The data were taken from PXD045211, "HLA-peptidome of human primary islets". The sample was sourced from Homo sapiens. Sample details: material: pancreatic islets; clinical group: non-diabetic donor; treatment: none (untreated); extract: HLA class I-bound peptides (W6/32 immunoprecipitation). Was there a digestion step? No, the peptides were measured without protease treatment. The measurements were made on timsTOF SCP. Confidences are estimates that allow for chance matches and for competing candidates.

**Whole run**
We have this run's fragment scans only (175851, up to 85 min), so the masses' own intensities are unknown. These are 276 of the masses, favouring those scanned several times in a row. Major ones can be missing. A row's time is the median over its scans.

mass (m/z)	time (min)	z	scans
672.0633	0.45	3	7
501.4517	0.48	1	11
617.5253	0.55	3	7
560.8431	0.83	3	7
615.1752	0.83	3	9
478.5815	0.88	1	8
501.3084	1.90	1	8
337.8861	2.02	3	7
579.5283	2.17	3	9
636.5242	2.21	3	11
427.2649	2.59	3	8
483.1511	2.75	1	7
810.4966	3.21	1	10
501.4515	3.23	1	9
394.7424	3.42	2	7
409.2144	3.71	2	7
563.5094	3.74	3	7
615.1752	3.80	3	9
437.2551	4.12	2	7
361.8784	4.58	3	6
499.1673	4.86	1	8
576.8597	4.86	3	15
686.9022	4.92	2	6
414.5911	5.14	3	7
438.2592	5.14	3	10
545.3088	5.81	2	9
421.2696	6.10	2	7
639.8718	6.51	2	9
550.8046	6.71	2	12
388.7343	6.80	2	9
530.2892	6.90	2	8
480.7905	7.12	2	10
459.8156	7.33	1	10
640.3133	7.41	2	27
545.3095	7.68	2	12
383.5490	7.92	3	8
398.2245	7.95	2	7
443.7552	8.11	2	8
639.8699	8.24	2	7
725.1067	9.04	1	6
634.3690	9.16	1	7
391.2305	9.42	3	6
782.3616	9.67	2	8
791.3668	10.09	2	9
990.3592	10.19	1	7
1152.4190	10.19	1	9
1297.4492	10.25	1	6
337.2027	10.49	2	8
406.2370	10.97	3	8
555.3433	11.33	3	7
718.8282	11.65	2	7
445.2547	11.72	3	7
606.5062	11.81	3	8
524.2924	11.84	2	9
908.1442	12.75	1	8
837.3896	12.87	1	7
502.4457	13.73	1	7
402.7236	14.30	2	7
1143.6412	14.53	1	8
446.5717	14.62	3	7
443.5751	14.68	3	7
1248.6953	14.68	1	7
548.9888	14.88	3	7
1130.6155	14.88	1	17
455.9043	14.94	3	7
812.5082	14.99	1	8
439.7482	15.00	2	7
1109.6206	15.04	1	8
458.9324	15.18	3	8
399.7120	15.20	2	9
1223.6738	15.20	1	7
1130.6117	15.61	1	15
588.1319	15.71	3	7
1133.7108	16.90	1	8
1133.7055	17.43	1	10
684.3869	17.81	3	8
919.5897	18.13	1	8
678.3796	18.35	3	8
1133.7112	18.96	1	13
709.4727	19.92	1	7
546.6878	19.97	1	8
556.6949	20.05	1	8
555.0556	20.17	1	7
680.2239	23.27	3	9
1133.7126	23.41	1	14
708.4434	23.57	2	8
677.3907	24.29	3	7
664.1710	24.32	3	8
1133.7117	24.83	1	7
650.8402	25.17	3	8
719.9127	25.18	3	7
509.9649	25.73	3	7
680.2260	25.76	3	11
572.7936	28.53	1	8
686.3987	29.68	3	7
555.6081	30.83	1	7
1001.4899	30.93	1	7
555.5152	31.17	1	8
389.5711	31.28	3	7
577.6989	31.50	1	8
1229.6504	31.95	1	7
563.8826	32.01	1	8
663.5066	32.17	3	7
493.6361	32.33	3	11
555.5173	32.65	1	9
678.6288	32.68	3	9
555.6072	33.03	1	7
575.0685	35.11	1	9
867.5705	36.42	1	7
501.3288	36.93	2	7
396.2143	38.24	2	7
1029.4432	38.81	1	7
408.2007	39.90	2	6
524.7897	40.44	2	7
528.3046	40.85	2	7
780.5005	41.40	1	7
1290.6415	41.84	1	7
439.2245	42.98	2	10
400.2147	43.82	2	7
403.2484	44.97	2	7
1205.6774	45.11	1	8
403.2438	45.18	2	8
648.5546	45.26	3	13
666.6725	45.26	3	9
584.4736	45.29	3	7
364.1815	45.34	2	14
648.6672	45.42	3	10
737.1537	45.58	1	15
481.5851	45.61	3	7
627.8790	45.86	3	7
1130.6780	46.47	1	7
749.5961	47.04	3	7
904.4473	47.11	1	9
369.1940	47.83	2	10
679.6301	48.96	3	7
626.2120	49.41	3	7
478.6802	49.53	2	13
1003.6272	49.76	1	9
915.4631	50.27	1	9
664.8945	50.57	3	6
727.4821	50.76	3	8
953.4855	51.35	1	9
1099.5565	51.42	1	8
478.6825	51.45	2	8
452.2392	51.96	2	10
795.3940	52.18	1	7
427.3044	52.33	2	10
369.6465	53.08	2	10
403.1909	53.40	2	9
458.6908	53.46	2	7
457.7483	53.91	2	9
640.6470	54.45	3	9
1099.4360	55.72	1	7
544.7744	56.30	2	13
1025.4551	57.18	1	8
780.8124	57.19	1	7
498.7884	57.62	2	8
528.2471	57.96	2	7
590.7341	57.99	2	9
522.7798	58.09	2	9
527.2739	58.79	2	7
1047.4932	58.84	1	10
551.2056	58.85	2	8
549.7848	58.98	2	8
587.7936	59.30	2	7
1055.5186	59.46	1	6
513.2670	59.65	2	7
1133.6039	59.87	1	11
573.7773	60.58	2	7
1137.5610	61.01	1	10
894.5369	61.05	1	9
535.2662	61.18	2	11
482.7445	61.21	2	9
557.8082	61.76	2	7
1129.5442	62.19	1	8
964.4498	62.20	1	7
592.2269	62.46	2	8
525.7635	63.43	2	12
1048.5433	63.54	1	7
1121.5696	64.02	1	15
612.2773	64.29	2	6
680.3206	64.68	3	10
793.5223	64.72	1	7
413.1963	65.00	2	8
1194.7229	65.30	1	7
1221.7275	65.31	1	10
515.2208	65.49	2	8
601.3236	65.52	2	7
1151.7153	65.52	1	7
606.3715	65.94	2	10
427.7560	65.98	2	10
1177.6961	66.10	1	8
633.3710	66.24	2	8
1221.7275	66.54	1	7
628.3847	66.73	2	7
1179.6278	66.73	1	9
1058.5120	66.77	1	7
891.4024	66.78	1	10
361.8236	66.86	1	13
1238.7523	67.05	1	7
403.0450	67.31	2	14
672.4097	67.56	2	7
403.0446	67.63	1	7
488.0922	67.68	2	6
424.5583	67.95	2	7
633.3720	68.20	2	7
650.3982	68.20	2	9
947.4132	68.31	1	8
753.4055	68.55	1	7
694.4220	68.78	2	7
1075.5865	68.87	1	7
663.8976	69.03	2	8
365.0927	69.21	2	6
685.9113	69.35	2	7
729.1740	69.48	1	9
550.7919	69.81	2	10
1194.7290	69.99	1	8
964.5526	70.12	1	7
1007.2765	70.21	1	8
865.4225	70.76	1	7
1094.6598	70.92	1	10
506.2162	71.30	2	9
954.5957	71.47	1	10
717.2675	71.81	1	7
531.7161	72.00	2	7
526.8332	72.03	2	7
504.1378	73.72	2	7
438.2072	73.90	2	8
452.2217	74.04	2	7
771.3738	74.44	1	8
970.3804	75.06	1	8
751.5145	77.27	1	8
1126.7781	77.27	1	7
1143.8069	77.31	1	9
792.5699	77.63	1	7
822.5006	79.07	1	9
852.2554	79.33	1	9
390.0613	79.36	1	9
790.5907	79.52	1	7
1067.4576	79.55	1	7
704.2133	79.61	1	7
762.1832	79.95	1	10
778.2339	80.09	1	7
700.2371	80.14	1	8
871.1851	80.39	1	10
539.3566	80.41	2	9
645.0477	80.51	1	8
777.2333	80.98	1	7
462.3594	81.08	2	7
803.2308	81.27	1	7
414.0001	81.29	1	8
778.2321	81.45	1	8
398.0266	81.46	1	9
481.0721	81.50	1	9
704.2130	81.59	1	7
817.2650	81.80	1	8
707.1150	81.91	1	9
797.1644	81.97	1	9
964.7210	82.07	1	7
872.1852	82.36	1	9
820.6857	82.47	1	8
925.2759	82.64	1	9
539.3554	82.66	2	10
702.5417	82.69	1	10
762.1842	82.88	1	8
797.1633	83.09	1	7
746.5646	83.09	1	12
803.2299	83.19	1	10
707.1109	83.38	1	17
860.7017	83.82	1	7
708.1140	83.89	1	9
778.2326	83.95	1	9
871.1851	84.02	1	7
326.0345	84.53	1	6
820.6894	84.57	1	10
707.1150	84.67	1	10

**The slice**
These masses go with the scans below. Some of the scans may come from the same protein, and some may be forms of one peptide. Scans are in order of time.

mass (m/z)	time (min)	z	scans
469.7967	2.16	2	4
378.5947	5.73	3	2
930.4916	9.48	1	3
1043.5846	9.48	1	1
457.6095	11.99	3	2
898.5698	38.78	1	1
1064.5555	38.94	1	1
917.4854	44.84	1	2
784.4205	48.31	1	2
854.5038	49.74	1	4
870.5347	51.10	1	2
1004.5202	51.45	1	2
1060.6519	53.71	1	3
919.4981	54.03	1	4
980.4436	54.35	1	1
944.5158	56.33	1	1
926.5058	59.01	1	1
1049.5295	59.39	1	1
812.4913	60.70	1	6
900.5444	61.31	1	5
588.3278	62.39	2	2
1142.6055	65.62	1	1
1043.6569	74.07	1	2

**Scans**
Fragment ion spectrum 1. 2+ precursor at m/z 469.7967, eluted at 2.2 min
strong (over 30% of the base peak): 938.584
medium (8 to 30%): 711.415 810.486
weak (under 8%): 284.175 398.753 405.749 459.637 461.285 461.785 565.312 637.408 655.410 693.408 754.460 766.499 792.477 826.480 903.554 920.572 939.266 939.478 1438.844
Proposed peptides:
#1 KVGGSIIHK - 0.99
Assignments: y2 = 284.175 | y8^2 = 405.749 | precursor-NH3^2 = 461.285 | b7-H2O = 637.408 | b7 = 655.410 | y7-H2O = 693.408 | y7 = 711.415 | b8 = 792.477 | y8 = 810.486 | precursor = 938.584

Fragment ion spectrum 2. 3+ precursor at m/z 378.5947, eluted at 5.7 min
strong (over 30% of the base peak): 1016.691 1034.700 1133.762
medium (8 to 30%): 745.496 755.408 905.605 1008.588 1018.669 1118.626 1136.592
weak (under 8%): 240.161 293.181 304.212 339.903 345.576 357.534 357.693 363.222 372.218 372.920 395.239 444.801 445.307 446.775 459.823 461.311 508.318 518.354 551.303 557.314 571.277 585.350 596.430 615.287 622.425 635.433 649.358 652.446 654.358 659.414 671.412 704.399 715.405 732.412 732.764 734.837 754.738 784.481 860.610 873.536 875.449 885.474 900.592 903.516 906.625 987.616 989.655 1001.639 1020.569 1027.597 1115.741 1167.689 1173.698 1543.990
Proposed peptides:
#1 VLIRRIHKV - 0.85
Assignments: y8^3 = 345.576 | precursor-NH3^3 = 372.920 | b7^2 = 444.801 | y7^2 = 461.311 | b8 = 1016.691 | y8 = 1034.700 | precursor = 1133.762

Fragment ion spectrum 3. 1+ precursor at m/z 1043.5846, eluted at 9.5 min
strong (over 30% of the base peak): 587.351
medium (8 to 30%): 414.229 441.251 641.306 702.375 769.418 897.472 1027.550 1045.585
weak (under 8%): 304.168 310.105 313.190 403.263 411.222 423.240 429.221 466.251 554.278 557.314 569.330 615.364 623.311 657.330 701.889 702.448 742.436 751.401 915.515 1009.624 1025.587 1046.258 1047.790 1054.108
Proposed peptides:
#1 LLDDPSKQK - 0.99
Assignments: internal PSK = 313.190 | y3 = 403.263 | b5 = 554.278 | y5-H2O = 569.330 | y5 = 587.351 | b6-H2O = 623.311 | b6 = 641.306 | y6 = 702.375 | b7-H2O = 751.401 | b7 = 769.418 | b8 = 897.472

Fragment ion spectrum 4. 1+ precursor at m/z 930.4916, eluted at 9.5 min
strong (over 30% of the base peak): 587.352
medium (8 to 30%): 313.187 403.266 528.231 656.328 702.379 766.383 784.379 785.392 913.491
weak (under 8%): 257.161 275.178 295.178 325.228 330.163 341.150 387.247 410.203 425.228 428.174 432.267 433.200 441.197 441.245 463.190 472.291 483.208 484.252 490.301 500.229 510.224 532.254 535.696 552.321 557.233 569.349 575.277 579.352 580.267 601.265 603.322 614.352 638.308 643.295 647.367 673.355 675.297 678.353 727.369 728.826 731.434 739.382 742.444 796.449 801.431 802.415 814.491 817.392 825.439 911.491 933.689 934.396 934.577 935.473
Relative to scan 3, this peptide measures about 113.09 Da lighter. The peaks in common include scan 3's y3, y5 and y6. Moved by the same mass: scan 3's b7 to 656.328 (b6 here), b8 to 784.379 (b7 here).
Proposed peptides:
#1 LDDPSKQK - 0.99
Assignments: y2-H2O = 257.161 | y2 = 275.178 | internal PSK-H2O = 295.178 | internal PSK = 313.187 | y3 = 403.266 | b4 = 441.197 | internal PSKQ = 441.245 | y4-H2O = 472.291 | y4 = 490.301 | a5 = 500.229 | b5-H2O = 510.224 | b5 = 528.231 | y5-H2O = 569.349 | y5 = 587.352 | b6-H2O = 638.308 | b6 = 656.328 | y6 = 702.379 | b7-H2O = 766.383 | b7 = 784.379 | b7 M+1 = 785.392 | y7 = 817.392

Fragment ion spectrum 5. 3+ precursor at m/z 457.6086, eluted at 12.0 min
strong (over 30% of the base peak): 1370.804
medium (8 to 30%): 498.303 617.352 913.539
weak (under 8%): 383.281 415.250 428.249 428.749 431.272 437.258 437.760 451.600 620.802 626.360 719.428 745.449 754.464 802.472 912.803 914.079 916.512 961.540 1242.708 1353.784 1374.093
Proposed peptides:
#1 RLIDQKWQRK - 0.99
Assignments: b3 = 383.281 | y6-NH3^2 = 428.749 | y3 = 431.272 | y6^2 = 437.258 | precursor-H2O^3 = 451.600 | b4 = 498.303 | y4 = 617.352 | b5 = 626.360 | y5 = 745.449 | b6 = 754.464 | precursor = 1370.804

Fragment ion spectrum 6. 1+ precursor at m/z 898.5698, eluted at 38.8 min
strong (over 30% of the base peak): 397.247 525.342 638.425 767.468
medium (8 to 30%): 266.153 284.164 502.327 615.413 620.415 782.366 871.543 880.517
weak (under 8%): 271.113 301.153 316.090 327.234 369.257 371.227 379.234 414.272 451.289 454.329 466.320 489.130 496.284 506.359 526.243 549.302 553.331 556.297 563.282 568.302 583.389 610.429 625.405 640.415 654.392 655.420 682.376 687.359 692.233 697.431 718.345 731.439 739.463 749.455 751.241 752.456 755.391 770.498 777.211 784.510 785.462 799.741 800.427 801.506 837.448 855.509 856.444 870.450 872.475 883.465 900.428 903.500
Proposed peptides:
#1 PSVLKLEL - 0.99
Assignments: b3 = 284.164 | a4 = 369.257 | internal KLE = 371.227 | b4-H2O = 379.234 | b4 = 397.247 | y4 = 502.327 | b5 = 525.342 | a6 = 610.429 | y5 = 615.413 | b6-H2O = 620.415 | b6 = 638.425 | b7-H2O = 749.455 | b7 = 767.468 | y7 = 801.506

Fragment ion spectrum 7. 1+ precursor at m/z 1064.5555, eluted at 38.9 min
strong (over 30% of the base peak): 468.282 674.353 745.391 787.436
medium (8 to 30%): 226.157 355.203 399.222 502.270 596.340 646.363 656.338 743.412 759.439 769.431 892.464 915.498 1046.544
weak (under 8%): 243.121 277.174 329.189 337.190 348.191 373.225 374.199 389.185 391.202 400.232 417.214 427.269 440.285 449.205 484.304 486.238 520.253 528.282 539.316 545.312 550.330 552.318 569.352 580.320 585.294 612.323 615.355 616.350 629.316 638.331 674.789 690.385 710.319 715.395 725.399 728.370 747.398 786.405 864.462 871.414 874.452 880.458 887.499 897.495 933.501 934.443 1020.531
Proposed peptides:
#1 ATFPKEIQM - 0.99
Assignments: internal PK = 226.157 | internal PKE-H2O = 337.190 | internal PKE = 355.203 | internal FPK = 373.225 | y3 = 391.202 | b4 = 417.214 | internal PKEI = 468.282 | internal FPKE = 502.270 | b5-NH3 = 528.282 | b5 = 545.312 | internal PKEIQ = 596.340 | a6 = 646.363 | b6-H2O = 656.338 | b6 = 674.353 | y6-NH3 = 728.370 | y6 = 745.391 | a7 = 759.439 | b7-H2O = 769.431 | b7 = 787.436 | y7-H2O = 874.452 | a8 = 887.499 | y7 = 892.464 | b8-H2O = 897.495 | b8 = 915.498 | precursor-H2O = 1046.544

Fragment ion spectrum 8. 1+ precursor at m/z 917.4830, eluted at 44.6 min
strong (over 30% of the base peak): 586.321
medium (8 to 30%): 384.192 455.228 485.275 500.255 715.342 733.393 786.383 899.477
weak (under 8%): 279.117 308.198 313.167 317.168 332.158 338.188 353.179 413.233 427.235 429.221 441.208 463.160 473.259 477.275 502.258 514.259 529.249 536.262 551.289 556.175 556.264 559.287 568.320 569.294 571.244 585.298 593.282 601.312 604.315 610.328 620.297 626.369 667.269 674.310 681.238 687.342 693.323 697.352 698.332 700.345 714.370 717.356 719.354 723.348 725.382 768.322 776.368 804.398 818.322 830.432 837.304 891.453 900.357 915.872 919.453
Proposed peptides:
#1 SPFPASQAL - 0.99
Assignments: b3 = 332.158 | internal PASQ = 384.192 | b4 = 429.221 | internal PASQA = 455.228 | b5 = 500.255 | y6-H2O = 568.320 | y6 = 586.321 | a7 = 687.342 | b7-NH3 = 698.332 | b7 = 715.342 | y7 = 733.393 | b8 = 786.383 | y8 = 830.432 | precursor-H2O = 899.477

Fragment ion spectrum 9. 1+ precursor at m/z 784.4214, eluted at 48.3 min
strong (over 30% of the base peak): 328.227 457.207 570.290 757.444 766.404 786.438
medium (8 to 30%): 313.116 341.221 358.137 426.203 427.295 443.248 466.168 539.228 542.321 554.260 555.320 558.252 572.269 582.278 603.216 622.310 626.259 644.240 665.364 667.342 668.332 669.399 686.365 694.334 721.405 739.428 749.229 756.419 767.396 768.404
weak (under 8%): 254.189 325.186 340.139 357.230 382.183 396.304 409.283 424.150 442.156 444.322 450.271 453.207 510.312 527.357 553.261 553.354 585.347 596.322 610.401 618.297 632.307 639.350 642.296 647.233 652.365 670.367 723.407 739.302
Proposed peptides:
#1 DNGAVIPV - 0.95
Assignments: y3 = 328.227 | internal GAVI = 341.221 | b4 = 358.137 | y4-H2O = 409.283 | y4 = 427.295 | b5 = 457.207 | b6-NH3 = 553.261 | b6 = 570.290 | a7 = 639.350 | y7-NH3 = 652.365 | b7 = 667.342 | y7 = 669.399 | precursor-H2O = 766.404 | precursor-NH3 = 767.396

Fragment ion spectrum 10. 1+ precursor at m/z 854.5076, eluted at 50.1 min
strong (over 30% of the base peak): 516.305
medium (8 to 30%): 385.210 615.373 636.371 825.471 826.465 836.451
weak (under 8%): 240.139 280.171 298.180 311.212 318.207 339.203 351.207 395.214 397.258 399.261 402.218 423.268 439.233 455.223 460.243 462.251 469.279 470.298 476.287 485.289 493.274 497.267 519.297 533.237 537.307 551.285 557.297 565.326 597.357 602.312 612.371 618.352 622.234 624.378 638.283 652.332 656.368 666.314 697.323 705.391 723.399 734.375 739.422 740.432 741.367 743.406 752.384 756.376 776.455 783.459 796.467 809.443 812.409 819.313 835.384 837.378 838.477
Proposed peptides:
#1 APAVPTVSL - 0.99
Assignments: b3 = 240.139 | internal VPT-H2O = 280.171 | internal VPT = 298.180 | a4 = 311.212 | y3 = 318.207 | b4 = 339.203 | internal PTVS = 385.210 | y5 = 516.305 | b6-H2O = 519.297 | b6 = 537.307 | y6-H2O = 597.357 | y6 = 615.373 | b7-H2O = 618.352 | b7 = 636.371 | b8-H2O = 705.391 | b8 = 723.399 | y8 = 783.459

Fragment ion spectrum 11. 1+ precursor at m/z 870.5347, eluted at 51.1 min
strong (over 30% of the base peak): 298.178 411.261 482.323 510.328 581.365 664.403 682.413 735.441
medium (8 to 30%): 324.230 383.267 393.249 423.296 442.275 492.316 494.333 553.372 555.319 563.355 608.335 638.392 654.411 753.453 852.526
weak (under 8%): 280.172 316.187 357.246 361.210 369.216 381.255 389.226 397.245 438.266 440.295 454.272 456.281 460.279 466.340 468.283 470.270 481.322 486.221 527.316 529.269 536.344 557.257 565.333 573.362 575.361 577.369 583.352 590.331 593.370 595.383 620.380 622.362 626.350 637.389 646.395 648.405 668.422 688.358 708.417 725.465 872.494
Proposed peptides:
#1 SPILVATAV - 0.99
Assignments: b3 = 298.178 | internal PIL = 324.230 | y4 = 361.210 | a4 = 383.267 | b4-H2O = 393.249 | b4 = 411.261 | internal PILV = 423.296 | y5-H2O = 442.275 | y5 = 460.279 | b5-H2O = 492.316 | internal PILVA = 494.333 | b5 = 510.328 | a6 = 553.372 | b6-H2O = 563.355 | y6 = 573.362 | b6 = 581.365 | internal PILVAT = 595.383 | a7 = 654.411 | b7-H2O = 664.403 | b7 = 682.413 | a8 = 725.465 | b8-H2O = 735.441 | b8 = 753.453 | precursor-H2O = 852.526

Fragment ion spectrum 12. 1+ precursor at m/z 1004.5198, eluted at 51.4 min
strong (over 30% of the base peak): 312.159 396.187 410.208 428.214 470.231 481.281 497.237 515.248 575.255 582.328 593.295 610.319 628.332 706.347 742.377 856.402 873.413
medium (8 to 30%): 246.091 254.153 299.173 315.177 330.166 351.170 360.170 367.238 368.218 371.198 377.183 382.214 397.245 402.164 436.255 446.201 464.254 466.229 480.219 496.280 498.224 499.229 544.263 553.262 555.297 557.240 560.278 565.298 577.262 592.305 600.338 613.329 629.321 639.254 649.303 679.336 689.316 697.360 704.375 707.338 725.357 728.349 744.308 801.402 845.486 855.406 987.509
Proposed peptides:
#1 GQIESINMI - 0.99
Assignments: internal NM = 246.091 | b3 = 299.173 | internal IES-H2O = 312.159 | internal IES = 330.166 | internal QIE = 371.198 | y3 = 377.183 | b4-H2O = 410.208 | b4 = 428.214 | internal SINM = 446.201 | b5-H2O = 497.237 | b5-NH3 = 498.224 | b5 = 515.248 | y5-NH3 = 560.278 | a6 = 600.338 | b6-H2O = 610.319 | b6 = 628.332 | y6-NH3 = 689.316 | y6 = 706.347 | b7-NH3 = 725.357 | b7 = 742.377 | b8-H2O = 855.406 | b8 = 873.413

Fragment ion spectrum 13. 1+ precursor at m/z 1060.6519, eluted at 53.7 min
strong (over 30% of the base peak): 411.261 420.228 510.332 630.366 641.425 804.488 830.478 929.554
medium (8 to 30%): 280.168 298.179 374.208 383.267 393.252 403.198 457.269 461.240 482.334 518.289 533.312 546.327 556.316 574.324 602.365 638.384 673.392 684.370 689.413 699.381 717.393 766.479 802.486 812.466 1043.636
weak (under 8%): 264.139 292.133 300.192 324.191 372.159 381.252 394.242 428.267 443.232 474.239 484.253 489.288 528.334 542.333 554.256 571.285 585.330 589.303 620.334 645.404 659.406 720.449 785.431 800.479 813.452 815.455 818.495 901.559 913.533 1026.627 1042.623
Proposed peptides:
#1 KQYPISLVL - 0.99
Assignments: internal QY-CO = 264.139 | internal PIS-H2O = 280.168 | internal QY = 292.133 | internal PIS = 298.179 | internal SLV = 300.192 | internal YPI = 374.208 | internal PISL = 411.261 | b3 = 420.228 | internal YPIS = 461.240 | internal PISLV = 510.332 | a5 = 602.365 | b5 = 630.366 | y6 = 641.425 | b6-H2O = 699.381 | b6 = 717.393 | a7 = 802.486 | y7 = 804.488 | b7-H2O = 812.466 | b7-NH3 = 813.452 | b7 = 830.478 | a8 = 901.559 | b8 = 929.554 | precursor-H2O = 1042.623

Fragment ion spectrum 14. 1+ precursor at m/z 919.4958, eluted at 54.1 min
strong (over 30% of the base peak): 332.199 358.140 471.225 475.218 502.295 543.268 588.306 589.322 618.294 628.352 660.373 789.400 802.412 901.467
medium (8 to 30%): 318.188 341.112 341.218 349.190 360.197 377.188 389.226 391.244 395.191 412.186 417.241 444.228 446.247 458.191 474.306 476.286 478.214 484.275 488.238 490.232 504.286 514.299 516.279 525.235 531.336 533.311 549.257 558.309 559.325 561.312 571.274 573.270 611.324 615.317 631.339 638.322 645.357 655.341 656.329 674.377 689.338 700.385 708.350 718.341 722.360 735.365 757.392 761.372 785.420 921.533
Proposed peptides:
#1 ALFLGGNEV - 0.99
Assignments: internal FLG = 318.188 | b3 = 332.199 | internal GGNE = 358.140 | y5-NH3 = 458.191 | a5 = 474.306 | y5 = 475.218 | b5 = 502.295 | a6 = 531.336 | b6 = 559.325 | y6-NH3 = 571.274 | y6 = 588.306 | b7-NH3 = 656.329 | y7-NH3 = 718.341 | y7 = 735.365 | b8 = 802.412 | precursor-H2O = 901.467

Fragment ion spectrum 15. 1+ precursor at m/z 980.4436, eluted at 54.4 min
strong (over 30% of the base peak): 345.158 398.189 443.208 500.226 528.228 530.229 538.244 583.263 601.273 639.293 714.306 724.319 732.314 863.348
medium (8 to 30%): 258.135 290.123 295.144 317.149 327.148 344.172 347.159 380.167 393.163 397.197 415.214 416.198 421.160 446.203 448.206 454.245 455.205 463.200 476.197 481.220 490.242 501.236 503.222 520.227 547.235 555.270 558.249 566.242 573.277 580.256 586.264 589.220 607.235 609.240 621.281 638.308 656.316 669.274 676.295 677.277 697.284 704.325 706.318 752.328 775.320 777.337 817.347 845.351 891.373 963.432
Proposed peptides:
#1 GQAWGTMMV - 0.99
Assignments: internal WGT-H2O = 327.148 | internal WGT = 345.158 | y3 = 380.167 | a4 = 415.214 | internal AWGT = 416.198 | internal GTMM = 421.160 | b4 = 443.208 | y4-H2O = 463.200 | internal WGTM = 476.197 | y4 = 481.220 | b5 = 500.226 | b5 M+1 = 501.236 | y5-H2O = 520.227 | y5 = 538.244 | a6 = 573.277 | b6-H2O = 583.263 | b6 = 601.273 | a7 = 704.325 | y6-H2O = 706.318 | b7-H2O = 714.306 | y6 = 724.319 | b7 = 732.314 | y7-H2O = 777.337 | b8-H2O = 845.351 | b8 = 863.348

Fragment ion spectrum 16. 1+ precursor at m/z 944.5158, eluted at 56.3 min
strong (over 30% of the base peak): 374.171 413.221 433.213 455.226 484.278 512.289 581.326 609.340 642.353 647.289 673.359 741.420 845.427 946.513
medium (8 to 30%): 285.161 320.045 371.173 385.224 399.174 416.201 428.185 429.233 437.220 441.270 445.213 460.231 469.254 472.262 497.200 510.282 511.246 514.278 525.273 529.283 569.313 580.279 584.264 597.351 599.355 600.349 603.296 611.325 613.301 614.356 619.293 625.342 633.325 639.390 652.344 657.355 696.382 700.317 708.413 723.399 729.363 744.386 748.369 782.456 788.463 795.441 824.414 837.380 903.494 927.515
Proposed peptides:
#1 VPPAFPVSM - 0.90
Assignments: internal PPAF = 413.221 | y4 = 433.213 | b5 = 512.289 | y5 = 580.279 | b6 = 609.340 | b7 = 708.413 | y7 = 748.369 | b8 = 795.441 | y8 = 845.427

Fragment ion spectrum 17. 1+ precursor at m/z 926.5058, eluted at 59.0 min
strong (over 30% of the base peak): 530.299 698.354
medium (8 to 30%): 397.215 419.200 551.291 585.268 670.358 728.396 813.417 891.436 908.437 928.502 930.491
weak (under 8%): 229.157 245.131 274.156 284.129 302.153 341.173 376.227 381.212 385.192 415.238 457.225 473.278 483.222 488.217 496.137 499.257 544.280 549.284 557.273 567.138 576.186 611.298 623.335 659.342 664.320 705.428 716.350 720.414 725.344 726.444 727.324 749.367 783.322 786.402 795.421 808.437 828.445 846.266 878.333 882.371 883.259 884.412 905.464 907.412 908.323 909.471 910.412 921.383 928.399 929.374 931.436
Proposed peptides:
#1 IPGEPGFPL - 0.99
Assignments: y2 = 229.157 | internal FP = 245.131 | internal PGE = 284.129 | internal PGF = 302.153 | y3 = 376.227 | b4 = 397.215 | y4-H2O = 415.238 | y5 = 530.299 | b6 = 551.291 | internal PGEPGF = 585.268 | y6 = 659.342 | a7 = 670.358 | b7 = 698.354 | y7 = 716.350 | b8 = 795.421 | y8 = 813.417 | precursor-NH3 = 909.471

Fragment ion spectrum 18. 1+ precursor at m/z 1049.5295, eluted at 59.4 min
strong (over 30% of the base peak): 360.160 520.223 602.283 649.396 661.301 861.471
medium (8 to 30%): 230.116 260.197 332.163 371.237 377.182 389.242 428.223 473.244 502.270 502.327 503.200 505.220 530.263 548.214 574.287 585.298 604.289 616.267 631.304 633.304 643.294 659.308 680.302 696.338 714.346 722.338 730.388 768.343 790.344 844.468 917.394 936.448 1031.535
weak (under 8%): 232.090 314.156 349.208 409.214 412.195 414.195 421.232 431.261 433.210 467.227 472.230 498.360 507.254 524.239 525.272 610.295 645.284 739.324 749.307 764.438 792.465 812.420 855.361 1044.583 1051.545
Proposed peptides:
#1 GMPDFLEKL - 0.99
Assignments: y2 = 260.197 | internal PDF = 360.160 | y3 = 389.242 | internal PDFL = 473.244 | y4 = 502.327 | a5 = 520.223 | b5 = 548.214 | internal PDFLE = 602.283 | a6 = 633.304 | b6-H2O = 643.294 | y5 = 649.396 | b6 = 661.301 | internal PDFLEK = 730.388 | y6 = 764.438 | b7 = 790.344 | y7-NH3 = 844.468 | y7 = 861.471 | precursor-H2O = 1031.535

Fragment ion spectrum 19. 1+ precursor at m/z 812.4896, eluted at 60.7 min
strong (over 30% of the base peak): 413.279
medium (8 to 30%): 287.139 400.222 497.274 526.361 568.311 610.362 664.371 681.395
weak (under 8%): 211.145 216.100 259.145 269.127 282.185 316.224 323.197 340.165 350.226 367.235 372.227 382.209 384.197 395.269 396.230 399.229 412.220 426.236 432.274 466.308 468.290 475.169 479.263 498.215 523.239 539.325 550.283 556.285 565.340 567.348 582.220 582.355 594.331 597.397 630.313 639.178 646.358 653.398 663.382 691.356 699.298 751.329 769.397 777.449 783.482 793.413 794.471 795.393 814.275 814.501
Proposed peptides:
#1 NTALPLAL - 0.99
Assignments: internal LP = 211.145 | b2 = 216.100 | a3 = 259.145 | internal ALP = 282.185 | b3 = 287.139 | y3 = 316.224 | a4 = 372.227 | b4-H2O = 382.209 | y4-H2O = 395.269 | b4 = 400.222 | y4 = 413.279 | b5-H2O = 479.263 | b5 = 497.274 | y5 = 526.361 | y6 = 597.397 | b6 = 610.362 | a7 = 653.398 | b7-H2O = 663.382 | b7-NH3 = 664.371 | b7 = 681.395 | precursor-H2O = 794.471

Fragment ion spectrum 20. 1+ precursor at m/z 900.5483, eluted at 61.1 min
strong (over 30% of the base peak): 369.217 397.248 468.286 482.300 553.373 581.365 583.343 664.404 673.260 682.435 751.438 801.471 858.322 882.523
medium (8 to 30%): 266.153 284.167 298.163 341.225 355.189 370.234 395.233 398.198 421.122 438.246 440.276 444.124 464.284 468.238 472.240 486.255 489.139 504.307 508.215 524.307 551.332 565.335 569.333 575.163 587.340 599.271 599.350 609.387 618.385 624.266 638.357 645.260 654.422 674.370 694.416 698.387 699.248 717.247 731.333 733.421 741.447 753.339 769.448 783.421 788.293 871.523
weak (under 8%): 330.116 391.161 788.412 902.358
Proposed peptides:
#1 VPSLALTSL - 0.90
Assignments: b3 = 284.167 | internal PSLA = 369.217 | b4 = 397.248 | b5 = 468.286 | internal PSLAL = 482.300 | y5 = 504.307 | a6 = 553.373 | b6 = 581.365 | internal PSLALT = 583.343 | a7 = 654.422 | b7-H2O = 664.404 | b7 = 682.435 | a8 = 741.447 | b8-H2O = 751.438 | b8 = 769.448 | y8 = 801.471 | precursor-H2O = 882.523

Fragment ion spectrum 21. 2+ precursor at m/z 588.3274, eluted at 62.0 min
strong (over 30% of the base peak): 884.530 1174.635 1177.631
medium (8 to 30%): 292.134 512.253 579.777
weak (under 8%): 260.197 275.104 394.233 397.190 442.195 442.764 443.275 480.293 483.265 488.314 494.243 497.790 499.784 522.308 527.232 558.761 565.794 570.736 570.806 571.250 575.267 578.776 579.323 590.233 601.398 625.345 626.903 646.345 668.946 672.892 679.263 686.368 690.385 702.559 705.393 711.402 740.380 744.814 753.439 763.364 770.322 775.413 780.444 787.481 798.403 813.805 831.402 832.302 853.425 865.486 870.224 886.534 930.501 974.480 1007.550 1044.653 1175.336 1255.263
Proposed peptides:
#1 YQPWLDLKI - 0.99
Assignments: y2 = 260.197 | b2-NH3 = 275.104 | b2 = 292.134 | y7^2 = 442.764 | y4 = 488.314 | y8-H2O^2 = 497.790 | internal PWLD = 512.253 | b4 = 575.267 | precursor-H2O^2 = 579.323 | y5 = 601.398 | internal PWLDL = 625.345 | internal PWLDLK = 753.439 | y6 = 787.481 | y7 = 884.530

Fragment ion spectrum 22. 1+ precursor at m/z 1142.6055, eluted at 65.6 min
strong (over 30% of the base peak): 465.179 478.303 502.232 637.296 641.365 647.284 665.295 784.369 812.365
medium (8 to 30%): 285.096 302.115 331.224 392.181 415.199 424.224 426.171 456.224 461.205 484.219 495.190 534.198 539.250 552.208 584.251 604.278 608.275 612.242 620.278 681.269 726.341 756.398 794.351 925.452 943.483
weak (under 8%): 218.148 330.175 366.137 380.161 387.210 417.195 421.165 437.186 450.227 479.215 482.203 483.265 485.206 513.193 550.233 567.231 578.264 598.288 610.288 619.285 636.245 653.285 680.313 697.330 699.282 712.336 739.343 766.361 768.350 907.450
Proposed peptides:
#1 SIWDYFIAK - 0.99
Assignments: y2 = 218.148 | internal WD = 302.115 | b3 = 387.210 | internal IWD = 415.199 | internal YFI = 424.224 | internal DYF = 426.171 | internal WDY = 465.179 | y4 = 478.303 | b4-H2O = 484.219 | b4 = 502.232 | internal DYFI = 539.250 | internal IWDY = 578.264 | internal WDYF = 612.242 | a5 = 637.296 | y5 = 641.365 | b5-H2O = 647.284 | b5 = 665.295 | y6 = 756.398 | a6 = 784.369 | b6-H2O = 794.351 | b6 = 812.365 | b7-H2O = 907.450 | b7 = 925.452

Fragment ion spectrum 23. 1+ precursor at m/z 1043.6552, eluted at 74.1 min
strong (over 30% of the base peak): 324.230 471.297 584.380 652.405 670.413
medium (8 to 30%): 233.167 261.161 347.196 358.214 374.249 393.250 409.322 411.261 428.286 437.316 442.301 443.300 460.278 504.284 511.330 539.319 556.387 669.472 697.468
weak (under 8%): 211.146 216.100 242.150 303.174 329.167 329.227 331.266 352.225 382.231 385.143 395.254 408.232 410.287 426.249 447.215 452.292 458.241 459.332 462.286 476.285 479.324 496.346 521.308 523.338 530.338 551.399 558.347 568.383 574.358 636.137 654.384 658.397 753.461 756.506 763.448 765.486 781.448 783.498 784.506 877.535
Proposed peptides:
#1 FLLPILSQI - 0.99
Assignments: internal LP = 211.146 | internal SQ = 216.100 | a2 = 233.167 | y2-H2O = 242.150 | b2 = 261.161 | internal LLP = 324.230 | y3 = 347.196 | b3 = 374.249 | internal PILS = 411.261 | internal LLPI = 437.316 | a4 = 443.300 | y4 = 460.278 | b4 = 471.297 | internal PILSQ = 539.319 | a5 = 556.387 | b5 = 584.380 | y6-H2O = 652.405 | a6 = 669.472 | y6 = 670.413 | b6 = 697.468 | a7 = 756.506 | y7-H2O = 765.486 | y7 = 783.498 | b7 = 784.506

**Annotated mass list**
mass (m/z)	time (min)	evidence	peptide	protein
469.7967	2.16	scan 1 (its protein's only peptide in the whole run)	KVGGSIIHK	SCNN1G (rests on one peptide)
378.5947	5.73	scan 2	VLIRRIHKV	SNX14
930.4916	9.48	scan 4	LDDPSKQK	SMARCD2 (or a close relative)
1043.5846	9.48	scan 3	LLDDPSKQK	SMARCD2 (or a close relative)
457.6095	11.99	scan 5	RLIDQKWQRK	EDRF1
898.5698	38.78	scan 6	PSVLKLEL	SNX14
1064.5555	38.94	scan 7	ATFPKEIQM	DDX3X (or a close relative)
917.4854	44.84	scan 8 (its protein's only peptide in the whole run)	SPFPASQAL	ATN1 (rests on one peptide)
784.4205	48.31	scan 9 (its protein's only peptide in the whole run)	DNGAVIPV	MAT1A (rests on one peptide)
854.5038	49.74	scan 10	APAVPTVSL	SCAF8
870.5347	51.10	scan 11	SPILVATAV	DDX3X (or a close relative)
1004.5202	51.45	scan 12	GQIESINMI	SCAF8
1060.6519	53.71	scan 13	KQYPISLVL	DDX3X (or a close relative)
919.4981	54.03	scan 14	ALFLGGNEV	EDRF1
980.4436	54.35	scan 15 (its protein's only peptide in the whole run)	GQAWGTMMV	IFIH1 (rests on one peptide)
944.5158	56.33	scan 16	VPPAFPVSM	SCAF8
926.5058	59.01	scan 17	IPGEPGFPL	ARPC3
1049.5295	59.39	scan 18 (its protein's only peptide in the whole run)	GMPDFLEKL	STARD7 (rests on one peptide)
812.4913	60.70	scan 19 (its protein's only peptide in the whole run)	NTALPLAL	AP5Z1 (rests on one peptide)
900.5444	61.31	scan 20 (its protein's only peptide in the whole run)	VPSLALTSL	SLC43A3 (rests on one peptide)
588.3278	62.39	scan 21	YQPWLDLKI	SNX14
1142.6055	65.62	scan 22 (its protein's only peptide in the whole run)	SIWDYFIAK	DMXL1 (rests on one peptide)
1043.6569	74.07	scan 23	FLLPILSQI	DDX3X (or a close relative)

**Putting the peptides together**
- Scans 2, 6 and 21: 3 peptides of Sorting nexin-14 (SNX14, Q9Y5W7). These scans cover residues 121-129, 176-184 and 330-337 of its 946 residues.
- Scans 3 and 4: 2 peptides of SWI/SNF-related matrix-associated actin-dependent regulator of chromatin subfamily D member 2 (SMARCD2, Q92925). These scans cover residues 238-246 of its 531 residues. Each could also come from a close relative.
- Scans 5 and 14: 2 peptides of Erythroid differentiation-related factor 1 (EDRF1, Q3B7T1). These scans cover residues 39-47 and 183-192 of its 1238 residues.
- Scans 7, 11, 13 and 23: 4 peptides of ATP-dependent RNA helicase DDX3X (DDX3X, O00571). These scans cover residues 234-242, 264-272, 383-391 and 492-500 of its 662 residues. Each could also come from a close relative.
- Scans 10, 12 and 16: 3 peptides of SR-related and CTD-associated factor 8 (SCAF8, Q9UPN6). These scans cover residues 501-509 and 646-663 of its 1271 residues.